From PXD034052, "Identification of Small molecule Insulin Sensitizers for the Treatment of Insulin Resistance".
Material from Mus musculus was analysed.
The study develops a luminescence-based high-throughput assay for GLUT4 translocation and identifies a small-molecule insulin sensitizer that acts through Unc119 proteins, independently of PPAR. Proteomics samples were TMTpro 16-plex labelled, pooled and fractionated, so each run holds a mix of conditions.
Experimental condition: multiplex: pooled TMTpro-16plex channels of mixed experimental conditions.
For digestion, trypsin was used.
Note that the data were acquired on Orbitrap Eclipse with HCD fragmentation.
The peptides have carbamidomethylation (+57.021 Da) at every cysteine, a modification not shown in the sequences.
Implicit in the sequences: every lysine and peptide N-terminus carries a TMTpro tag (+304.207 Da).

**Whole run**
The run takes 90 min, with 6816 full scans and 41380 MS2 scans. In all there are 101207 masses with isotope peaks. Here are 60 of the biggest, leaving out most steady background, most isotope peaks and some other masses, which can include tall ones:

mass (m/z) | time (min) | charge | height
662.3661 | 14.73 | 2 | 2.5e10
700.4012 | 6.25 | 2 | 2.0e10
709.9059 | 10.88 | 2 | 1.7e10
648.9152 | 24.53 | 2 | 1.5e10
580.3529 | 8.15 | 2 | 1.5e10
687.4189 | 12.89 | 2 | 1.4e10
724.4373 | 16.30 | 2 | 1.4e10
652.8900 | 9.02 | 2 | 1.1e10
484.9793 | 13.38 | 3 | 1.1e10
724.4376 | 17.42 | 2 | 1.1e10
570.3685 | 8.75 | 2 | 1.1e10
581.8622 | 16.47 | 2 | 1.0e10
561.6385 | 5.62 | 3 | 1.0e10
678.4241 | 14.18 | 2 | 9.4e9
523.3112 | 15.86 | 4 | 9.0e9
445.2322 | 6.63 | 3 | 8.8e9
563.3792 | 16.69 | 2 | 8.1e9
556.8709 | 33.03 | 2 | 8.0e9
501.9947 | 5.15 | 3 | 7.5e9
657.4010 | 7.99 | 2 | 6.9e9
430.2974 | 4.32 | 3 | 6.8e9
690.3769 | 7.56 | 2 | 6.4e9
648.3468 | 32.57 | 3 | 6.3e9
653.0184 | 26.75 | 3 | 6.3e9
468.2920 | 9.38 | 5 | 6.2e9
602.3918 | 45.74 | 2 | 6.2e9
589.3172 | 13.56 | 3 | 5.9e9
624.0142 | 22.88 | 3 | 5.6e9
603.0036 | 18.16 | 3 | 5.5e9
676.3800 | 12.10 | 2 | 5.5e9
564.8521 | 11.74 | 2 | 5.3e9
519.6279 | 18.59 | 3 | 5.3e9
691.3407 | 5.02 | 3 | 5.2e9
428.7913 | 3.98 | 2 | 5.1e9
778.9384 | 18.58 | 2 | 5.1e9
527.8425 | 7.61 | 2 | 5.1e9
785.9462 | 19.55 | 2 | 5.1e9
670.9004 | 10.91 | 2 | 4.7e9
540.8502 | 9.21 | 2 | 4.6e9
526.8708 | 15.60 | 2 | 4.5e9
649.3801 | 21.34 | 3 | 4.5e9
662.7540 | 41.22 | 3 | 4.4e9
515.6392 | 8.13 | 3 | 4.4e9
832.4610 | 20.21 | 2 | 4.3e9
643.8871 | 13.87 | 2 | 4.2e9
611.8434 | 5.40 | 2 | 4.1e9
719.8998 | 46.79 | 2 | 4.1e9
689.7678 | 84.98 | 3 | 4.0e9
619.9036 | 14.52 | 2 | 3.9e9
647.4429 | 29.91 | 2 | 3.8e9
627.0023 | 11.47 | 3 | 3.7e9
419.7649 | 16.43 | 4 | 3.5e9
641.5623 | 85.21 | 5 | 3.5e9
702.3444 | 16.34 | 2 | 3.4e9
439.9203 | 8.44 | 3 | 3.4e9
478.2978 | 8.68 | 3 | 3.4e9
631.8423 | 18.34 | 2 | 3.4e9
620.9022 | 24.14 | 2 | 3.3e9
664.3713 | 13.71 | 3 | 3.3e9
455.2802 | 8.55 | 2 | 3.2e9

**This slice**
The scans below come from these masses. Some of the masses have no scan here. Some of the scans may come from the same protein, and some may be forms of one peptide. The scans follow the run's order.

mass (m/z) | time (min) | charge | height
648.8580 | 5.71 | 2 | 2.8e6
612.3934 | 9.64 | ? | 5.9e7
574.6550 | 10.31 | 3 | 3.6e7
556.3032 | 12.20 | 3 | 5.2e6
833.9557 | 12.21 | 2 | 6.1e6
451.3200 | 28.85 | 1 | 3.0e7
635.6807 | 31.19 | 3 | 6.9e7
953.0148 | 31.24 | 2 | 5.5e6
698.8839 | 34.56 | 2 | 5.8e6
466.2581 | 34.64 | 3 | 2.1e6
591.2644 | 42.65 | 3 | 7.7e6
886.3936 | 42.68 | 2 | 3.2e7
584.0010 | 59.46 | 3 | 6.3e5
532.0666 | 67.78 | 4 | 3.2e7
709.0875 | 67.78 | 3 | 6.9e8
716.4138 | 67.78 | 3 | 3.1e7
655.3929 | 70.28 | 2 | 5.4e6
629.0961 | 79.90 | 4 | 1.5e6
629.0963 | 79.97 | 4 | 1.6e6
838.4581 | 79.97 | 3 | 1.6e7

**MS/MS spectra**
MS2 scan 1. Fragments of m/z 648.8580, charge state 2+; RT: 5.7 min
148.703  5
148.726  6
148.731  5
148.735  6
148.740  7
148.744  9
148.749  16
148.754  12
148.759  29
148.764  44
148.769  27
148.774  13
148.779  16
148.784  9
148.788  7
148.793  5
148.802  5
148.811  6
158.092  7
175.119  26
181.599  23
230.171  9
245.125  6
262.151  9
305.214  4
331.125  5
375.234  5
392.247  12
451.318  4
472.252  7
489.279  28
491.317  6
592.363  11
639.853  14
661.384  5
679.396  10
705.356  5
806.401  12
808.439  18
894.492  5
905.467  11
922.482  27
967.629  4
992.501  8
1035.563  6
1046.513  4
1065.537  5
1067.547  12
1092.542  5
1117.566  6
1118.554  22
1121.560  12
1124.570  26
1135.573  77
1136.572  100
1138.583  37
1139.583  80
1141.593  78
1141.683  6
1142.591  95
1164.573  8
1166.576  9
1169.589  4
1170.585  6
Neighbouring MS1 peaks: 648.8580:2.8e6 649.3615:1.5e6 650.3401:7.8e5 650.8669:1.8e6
Top hit: SVTSENLSR (99%)
Peak annotations: y1-NH3 = 158.09, y1 = 175.12, y2-NH3 = 245.13, y2 = 262.15, tag ion = 305.21, internal SEN = 331.13, y3 = 375.23, b1 = 392.25, y4-NH3 = 472.25, y4 = 489.28, b2 = 491.32, b3 = 592.36, parent-H2O++ = 639.85, b4-H2O = 661.38, b4 = 679.40, y6 = 705.36, y7 = 806.40, b5 = 808.44, a6 = 894.49, y8 = 905.47, b6 = 922.48, b7 = 1035.56

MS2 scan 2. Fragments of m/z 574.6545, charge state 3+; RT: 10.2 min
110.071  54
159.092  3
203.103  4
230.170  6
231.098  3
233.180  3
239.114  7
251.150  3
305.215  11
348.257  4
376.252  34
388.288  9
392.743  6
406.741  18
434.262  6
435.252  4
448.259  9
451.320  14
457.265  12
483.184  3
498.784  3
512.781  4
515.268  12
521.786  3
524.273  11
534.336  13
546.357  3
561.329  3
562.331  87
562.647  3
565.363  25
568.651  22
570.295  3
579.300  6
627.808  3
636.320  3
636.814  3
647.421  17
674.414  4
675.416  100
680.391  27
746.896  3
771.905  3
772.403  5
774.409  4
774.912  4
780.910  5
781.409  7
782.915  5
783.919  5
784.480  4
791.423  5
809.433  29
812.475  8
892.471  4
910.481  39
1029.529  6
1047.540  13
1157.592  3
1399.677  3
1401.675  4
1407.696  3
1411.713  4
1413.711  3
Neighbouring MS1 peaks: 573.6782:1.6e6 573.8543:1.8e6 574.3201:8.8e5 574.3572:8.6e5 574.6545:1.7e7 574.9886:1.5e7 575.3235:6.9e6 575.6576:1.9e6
Top hit: AWIHTEDNK (99%)
Peak annotations: Imm-H = 110.07, Imm-W = 159.09, internal TE-CO = 203.10, internal TE = 231.10, internal HT = 239.11, internal IH = 251.15, tag ion = 305.22, a1 = 348.26, b1 = 376.25, b4++ = 406.74, b5-H2O++ = 448.26, y1 = 451.32, b5++ = 457.27, internal HTED = 483.18, b6-H2O++ = 512.78, y6-H2O++ = 515.27, b6++ = 521.79, y6++ = 524.27, a2 = 534.34, b2 = 562.33, y2 = 565.36, parent-H2O+++ = 568.65, b7-H2O++ = 570.30, b7++ = 579.30, b8-NH3++ = 627.81, b8++ = 636.32, a3 = 647.42, b3 = 675.42, y3 = 680.39, a4 = 784.48, y4-H2O = 791.42, y4 = 809.43, b4 = 812.48, y5-H2O = 892.47, y5 = 910.48, y6-H2O = 1029.53, y6 = 1047.54, b7 = 1157.59

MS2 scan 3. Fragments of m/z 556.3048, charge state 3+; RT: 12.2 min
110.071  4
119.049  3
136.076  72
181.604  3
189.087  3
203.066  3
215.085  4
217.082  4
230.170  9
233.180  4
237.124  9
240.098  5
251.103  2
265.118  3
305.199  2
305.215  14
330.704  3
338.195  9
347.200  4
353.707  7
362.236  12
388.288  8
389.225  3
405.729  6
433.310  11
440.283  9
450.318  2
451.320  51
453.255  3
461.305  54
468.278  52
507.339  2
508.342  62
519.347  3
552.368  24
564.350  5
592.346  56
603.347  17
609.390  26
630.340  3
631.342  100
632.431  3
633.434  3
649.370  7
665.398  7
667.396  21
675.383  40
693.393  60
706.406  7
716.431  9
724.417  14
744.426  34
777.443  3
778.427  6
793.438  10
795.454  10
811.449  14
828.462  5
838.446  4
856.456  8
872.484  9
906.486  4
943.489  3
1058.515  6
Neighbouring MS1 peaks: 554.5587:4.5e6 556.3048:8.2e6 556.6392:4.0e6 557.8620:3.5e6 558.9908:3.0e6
Top hit: GVMTYSDTGK (99%)
Peak annotations: Imm-Y = 136.08, internal DT-CO = 189.09, internal SD = 203.07, internal DT = 217.08, internal TY-CO = 237.12, internal YS = 251.10, internal TY = 265.12, y3++ = 305.20, tag ion = 305.22, y4-H2O++ = 353.71, b1 = 362.24, a2 = 433.31, y1 = 451.32, b2 = 461.31, y2 = 508.34, a3 = 564.35, b3 = 592.35, y3 = 609.39, a4 = 665.40, b4-H2O = 675.38, b4 = 693.39, y4-H2O = 706.41, y4 = 724.42, y5-H2O = 793.44, y5 = 811.45, a5 = 828.46, b5-H2O = 838.45, b5 = 856.46, b6 = 943.49, b7 = 1058.52

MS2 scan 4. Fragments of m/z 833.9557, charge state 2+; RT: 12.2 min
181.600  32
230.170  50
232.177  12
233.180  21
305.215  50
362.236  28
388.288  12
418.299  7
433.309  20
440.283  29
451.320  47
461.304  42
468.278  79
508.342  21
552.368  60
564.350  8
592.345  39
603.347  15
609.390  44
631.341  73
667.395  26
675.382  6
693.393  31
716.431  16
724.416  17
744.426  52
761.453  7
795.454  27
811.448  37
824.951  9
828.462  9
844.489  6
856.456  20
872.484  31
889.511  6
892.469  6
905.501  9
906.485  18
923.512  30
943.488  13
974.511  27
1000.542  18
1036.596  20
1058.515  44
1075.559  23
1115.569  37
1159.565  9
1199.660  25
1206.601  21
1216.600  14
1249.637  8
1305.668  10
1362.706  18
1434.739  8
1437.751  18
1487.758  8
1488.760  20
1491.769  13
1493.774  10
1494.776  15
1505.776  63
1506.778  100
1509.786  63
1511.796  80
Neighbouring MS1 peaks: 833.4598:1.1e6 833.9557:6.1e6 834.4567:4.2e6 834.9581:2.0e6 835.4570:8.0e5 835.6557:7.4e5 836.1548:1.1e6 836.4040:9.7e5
Same neutral mass as scan 3, at another charge and at about the same time. Shared peaks include scan 3's b5, b6, b7, y1, y2, y3, y4 and y5.
Top hit: GVMTYSDTGK (99%)
Peak annotations: tag ion = 305.22, b1 = 362.24, a2 = 433.31, y1 = 451.32, b2 = 461.30, y2 = 508.34, a3 = 564.35, b3 = 592.35, y3 = 609.39, b4-H2O = 675.38, b4 = 693.39, y4 = 724.42, y5 = 811.45, parent-H2O++ = 824.95, a5 = 828.46, b5 = 856.46, b6 = 943.49, y6 = 974.51, b7 = 1058.52, y7 = 1075.56, b8 = 1159.57, y8 = 1206.60, y9 = 1305.67

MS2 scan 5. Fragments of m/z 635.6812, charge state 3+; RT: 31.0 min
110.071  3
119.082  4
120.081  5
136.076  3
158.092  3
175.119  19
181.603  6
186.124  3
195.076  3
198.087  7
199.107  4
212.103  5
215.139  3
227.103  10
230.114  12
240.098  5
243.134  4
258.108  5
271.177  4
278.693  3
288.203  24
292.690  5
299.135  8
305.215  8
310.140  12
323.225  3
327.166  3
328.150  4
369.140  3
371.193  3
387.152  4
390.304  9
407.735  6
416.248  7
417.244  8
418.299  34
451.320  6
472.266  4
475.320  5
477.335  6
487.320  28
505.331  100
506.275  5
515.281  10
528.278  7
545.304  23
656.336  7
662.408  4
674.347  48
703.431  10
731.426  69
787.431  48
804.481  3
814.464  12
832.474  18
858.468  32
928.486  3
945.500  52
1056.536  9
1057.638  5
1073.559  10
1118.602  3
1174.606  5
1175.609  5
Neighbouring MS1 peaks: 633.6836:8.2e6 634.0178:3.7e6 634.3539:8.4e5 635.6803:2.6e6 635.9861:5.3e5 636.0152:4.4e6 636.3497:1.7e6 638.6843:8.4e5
Top hit: LSPETQSAIEQEIR (99%)
Peak annotations: y1-NH3 = 158.09, y1 = 175.12, internal PE-CO = 199.11, internal TQ-H2O = 212.10, internal IE-CO = 215.14, internal PE = 227.10, internal TQ = 230.11, internal EQ-H2O = 240.10, internal IE = 243.13, internal EQ = 258.11, y2-NH3 = 271.18, y2 = 288.20, tag ion = 305.22, internal PET-H2O = 310.14, internal PET = 328.15, internal EQE-H2O = 369.14, internal IEQ = 371.19, internal EQE = 387.15, a1 = 390.30, y3 = 417.24, b1 = 418.30, a2 = 477.34, b2-H2O = 487.32, b2 = 505.33, y4-NH3 = 528.28, y4 = 545.30, y5-H2O = 656.34, y5 = 674.35, a4 = 703.43, b4 = 731.43, y6 = 787.43, a5 = 804.48, b5-H2O = 814.46, b5 = 832.47, y7 = 858.47, y8 = 945.50, y9-NH3 = 1056.54, y9 = 1073.56, b8 = 1118.60, y10 = 1174.61, y10 isotope = 1175.61

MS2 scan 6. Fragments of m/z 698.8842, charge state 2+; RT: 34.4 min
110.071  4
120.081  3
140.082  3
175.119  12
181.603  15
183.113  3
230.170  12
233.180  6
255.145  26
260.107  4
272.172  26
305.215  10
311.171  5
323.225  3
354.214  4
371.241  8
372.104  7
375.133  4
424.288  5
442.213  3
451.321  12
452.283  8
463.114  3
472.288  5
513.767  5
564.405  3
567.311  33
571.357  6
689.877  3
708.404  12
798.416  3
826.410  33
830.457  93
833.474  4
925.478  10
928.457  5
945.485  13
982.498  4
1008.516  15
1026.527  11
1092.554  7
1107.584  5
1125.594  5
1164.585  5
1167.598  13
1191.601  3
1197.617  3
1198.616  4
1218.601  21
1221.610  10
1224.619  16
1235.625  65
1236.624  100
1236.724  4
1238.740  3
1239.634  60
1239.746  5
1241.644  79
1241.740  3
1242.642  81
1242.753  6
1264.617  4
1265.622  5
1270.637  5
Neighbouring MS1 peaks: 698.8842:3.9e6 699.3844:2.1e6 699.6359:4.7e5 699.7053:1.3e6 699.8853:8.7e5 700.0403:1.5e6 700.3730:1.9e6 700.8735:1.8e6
Top hit: FDMQVTVPR (99%)
Peak annotations: Imm-F = 120.08, y1 = 175.12, y2-NH3 = 255.15, y2 = 272.17, tag ion = 305.22, y3-NH3 = 354.21, y3 = 371.24, internal DMQ = 375.13, a1 = 424.29, b1 = 452.28, y4 = 472.29, b2 = 567.31, y5 = 571.36, parent-H2O++ = 689.88, a4 = 798.42, b4 = 826.41, y7 = 830.46, b5 = 925.48, y8-NH3 = 928.46, y8 = 945.49, b6-H2O = 1008.52, b6 = 1026.53, b7-H2O = 1107.58, b7 = 1125.59

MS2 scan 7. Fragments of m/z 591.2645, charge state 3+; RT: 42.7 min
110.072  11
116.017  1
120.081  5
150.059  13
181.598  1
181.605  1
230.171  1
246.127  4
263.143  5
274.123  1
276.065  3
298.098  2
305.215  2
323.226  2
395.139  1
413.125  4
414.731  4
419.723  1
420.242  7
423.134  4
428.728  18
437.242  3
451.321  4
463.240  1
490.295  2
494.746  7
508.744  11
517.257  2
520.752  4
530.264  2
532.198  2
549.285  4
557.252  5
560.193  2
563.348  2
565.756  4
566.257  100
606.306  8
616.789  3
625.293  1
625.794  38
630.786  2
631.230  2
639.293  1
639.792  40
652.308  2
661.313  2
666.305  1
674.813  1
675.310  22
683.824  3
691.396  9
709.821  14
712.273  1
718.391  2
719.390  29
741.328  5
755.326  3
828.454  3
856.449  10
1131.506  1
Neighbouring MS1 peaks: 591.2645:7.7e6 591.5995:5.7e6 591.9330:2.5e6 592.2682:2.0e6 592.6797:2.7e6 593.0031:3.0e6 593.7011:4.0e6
Top hit: DEGLHCDFACLM (99%)
Peak annotations: Imm-H = 110.07, Imm-F = 120.08, y1 = 150.06, internal CL-CO = 246.13, y2 = 263.14, internal CL = 274.12, internal CD = 276.07, internal HC = 298.10, tag ion = 305.22, internal HCD = 413.13, b5-H2O++ = 419.72, b1 = 420.24, internal CDF = 423.13, b5++ = 428.73, b6++ = 508.74, b2 = 549.29, b7-H2O++ = 557.25, internal HCDF = 560.19, b7++ = 566.26, b3 = 606.31, b8-H2O++ = 630.79, b8++ = 639.79, b9-H2O++ = 666.31, b9++ = 675.31, a4 = 691.40, b4 = 719.39, b10++ = 755.33, a5 = 828.45, b5 = 856.45, b7 = 1131.51

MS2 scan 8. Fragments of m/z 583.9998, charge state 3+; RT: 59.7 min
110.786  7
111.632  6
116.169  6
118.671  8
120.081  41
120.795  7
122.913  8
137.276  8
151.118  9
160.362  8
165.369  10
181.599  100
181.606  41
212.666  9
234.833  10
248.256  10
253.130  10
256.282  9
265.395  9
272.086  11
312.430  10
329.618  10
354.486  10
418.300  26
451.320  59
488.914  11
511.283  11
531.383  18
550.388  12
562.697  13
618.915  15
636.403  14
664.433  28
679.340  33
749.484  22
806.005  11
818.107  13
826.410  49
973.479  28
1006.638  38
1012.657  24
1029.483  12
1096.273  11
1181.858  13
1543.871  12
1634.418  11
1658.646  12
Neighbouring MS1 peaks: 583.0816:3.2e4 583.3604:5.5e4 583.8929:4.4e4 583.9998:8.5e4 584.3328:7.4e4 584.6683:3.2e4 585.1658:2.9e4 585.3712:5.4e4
Top hit: not identified

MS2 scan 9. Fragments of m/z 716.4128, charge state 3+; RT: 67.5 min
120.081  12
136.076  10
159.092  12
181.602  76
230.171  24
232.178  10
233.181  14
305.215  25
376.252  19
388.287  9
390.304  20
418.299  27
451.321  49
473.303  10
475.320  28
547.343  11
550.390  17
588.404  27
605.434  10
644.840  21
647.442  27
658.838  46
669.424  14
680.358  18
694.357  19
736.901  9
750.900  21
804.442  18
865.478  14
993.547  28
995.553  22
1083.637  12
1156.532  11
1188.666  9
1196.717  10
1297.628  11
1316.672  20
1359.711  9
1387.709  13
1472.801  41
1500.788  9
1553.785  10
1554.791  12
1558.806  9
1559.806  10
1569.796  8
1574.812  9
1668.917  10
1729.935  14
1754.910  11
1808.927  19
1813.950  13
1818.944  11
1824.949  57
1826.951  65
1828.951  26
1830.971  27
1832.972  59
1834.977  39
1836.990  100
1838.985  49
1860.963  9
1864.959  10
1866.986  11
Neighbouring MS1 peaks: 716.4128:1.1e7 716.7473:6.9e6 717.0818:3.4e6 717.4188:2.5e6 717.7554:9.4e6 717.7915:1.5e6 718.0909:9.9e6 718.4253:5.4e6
Top hit: IEQEFLTEALPVK plus a sodium ion in place of a proton (+21.982 Da), site not determined (90%)
Peak annotations: Imm-F = 120.08, tag ion = 305.22, a1 = 390.30, b1 = 418.30, y1 = 451.32, b2 = 547.34, y2 = 550.39, y3 = 647.44, b4 = 804.44, y12++ = 865.48, y7 = 1083.64, y8 = 1196.72, b8 = 1316.67, a9 = 1359.71, b9 = 1387.71, a10 = 1472.80, b10 = 1500.79, y12 = 1729.94

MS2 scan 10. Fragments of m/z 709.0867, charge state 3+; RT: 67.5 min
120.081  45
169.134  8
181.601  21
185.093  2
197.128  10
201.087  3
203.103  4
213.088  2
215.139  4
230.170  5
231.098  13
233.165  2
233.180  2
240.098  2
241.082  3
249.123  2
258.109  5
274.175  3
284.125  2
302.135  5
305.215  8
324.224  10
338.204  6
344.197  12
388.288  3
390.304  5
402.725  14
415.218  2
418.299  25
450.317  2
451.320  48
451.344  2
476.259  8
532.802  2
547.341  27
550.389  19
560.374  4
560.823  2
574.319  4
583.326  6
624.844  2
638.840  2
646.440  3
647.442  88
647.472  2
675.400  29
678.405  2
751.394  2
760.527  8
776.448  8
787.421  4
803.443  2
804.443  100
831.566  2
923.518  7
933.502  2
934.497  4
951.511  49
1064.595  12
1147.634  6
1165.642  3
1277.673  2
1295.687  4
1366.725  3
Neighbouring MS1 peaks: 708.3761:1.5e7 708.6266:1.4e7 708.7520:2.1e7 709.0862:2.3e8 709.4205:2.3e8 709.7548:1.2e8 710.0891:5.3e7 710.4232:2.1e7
Against scan 9, the neutral mass is about 21.98 Da lighter. Shared peaks include scan 9's b1, b2, b4, y1, y2 and y3.
Top hit: IEQEFLTEALPVK (99%)
Peak annotations: Imm-F = 120.08, internal PV-CO = 169.13, internal PV = 197.13, internal EA = 201.09, internal TE-CO = 203.10, internal TE-H2O = 213.09, internal LT = 215.14, internal TE = 231.10, internal EQ-H2O = 240.10, internal EQ = 258.11, internal TEA-H2O = 284.13, internal TEA = 302.14, tag ion = 305.22, y3++ = 324.22, a1 = 390.30, internal LTEA = 415.22, b1 = 418.30, y1 = 451.32, b2 = 547.34, y2 = 550.39, y3 = 647.44, b3 = 675.40, y4 = 760.53, a4 = 776.45, b4-NH3 = 787.42, b4 = 804.44, y5 = 831.57, a5 = 923.52, b5-H2O = 933.50, b5 = 951.51, b6 = 1064.60, b7-H2O = 1147.63, b7 = 1165.64

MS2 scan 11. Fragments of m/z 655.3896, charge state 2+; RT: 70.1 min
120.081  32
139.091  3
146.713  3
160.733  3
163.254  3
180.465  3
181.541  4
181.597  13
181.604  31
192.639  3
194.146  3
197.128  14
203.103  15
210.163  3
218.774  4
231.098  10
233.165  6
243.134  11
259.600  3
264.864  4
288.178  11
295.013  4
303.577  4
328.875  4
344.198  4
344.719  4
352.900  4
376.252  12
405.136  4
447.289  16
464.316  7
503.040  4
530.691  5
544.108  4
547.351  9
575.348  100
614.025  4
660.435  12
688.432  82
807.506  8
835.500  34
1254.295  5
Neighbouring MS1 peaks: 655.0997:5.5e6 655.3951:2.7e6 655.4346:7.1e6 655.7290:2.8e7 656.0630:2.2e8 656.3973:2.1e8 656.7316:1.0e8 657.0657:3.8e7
Top hit: AAQIFITEL (95%)
Peak annotations: Imm-F = 120.08, internal TE-CO = 203.10, internal TE = 231.10, y2-H2O = 243.13, b1 = 376.25, b2 = 447.29, a3 = 547.35, b3 = 575.35, a4 = 660.44, b4 = 688.43, a5 = 807.51, b5 = 835.50

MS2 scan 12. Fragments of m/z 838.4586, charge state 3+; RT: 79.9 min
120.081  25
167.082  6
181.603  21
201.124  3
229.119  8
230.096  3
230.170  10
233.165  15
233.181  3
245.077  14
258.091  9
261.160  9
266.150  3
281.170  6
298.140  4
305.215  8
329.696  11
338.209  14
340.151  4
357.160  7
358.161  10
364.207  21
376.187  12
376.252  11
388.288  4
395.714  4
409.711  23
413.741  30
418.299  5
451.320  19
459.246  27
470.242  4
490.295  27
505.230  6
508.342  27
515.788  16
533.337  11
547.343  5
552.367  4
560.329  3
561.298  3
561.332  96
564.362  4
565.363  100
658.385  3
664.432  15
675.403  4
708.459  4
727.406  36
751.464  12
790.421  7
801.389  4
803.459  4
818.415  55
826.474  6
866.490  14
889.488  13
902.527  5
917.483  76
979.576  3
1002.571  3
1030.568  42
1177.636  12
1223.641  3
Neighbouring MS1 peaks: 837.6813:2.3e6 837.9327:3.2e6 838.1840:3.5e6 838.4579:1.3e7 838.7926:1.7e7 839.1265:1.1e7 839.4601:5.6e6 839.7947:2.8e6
Top hit: ANAPCVIFIDELDSVGGK (99%)
Peak annotations: Imm-F = 120.08, internal ID-CO = 201.12, internal ID = 229.12, internal PC-CO = 230.10, internal IF-CO = 233.17, internal DE = 245.08, internal PC = 258.09, internal IF = 261.16, tag ion = 305.22, internal IDE-H2O = 340.15, internal PCV = 357.16, internal IDE = 358.16, internal FID = 376.19, b1 = 376.25, y1 = 451.32, internal PCVI = 470.24, b2 = 490.30, internal FIDE = 505.23, y2 = 508.34, a3 = 533.34, b3 = 561.33, y3 = 565.36, b4 = 658.39, y4 = 664.43, y5 = 751.46, a5 = 790.42, b5-NH3 = 801.39, b5 = 818.42, y6 = 866.49, a6 = 889.49, b6 = 917.48, y7 = 979.58, a7 = 1002.57, b7 = 1030.57, b8 = 1177.64, y9 = 1223.64

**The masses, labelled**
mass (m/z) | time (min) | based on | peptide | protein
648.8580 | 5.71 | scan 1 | SVTSENLSR | Mapre3
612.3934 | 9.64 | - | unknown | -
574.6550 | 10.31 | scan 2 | AWIHTEDNK | Nfyc
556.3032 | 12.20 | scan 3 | GVMTYSDTGK | Yme1l1
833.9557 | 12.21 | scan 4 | GVMTYSDTGK | Yme1l1
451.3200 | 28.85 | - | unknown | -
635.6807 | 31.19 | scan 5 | LSPETQSAIEQEIR | Yme1l1
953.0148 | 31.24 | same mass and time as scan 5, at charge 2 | LSPETQSAIEQEIR | Yme1l1
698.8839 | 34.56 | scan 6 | FDMQVTVPR | Yme1l1
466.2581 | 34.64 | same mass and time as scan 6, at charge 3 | FDMQVTVPR | Yme1l1
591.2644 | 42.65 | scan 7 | DEGLHCDFACLM | Rrm2 (or a close relative)
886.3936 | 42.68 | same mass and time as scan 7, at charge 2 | DEGLHCDFACLM | Rrm2 (or a close relative)
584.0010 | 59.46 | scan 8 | unknown | -
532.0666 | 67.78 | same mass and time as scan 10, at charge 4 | IEQEFLTEALPVK | Rrm2
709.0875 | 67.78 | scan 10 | IEQEFLTEALPVK | Rrm2
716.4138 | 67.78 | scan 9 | IEQEFLTEALPVK, carrying a sodium ion in place of a proton (+21.982 Da) at an undetermined site | Rrm2
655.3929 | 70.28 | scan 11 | AAQIFITEL | Nfyc
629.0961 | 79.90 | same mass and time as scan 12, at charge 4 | ANAPCVIFIDELDSVGGK | Yme1l1
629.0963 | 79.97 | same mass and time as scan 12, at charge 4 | ANAPCVIFIDELDSVGGK | Yme1l1
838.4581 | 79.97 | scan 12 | ANAPCVIFIDELDSVGGK | Yme1l1

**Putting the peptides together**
- Scans 2 and 11: 2 peptides of Nuclear transcription factor Y subunit gamma (Nfyc, P70353). These scans cover residues 72-80 and 84-92 of its 335 residues.
- Scans 3, 4, 5, 6 and 12: 4 peptides of ATP-dependent zinc metalloprotease YME1L1 (Yme1l1, O88967). These scans cover residues 371-388, 440-448 and 641-664 of its 715 residues.
- Scans 7, 9 and 10: 2 peptides of Ribonucleoside-diphosphate reductase subunit M2 (Rrm2, P11157). These scans cover residues 266-277 and 300-312 of its 390 residues. 1 of the peptides could also come from a close relative.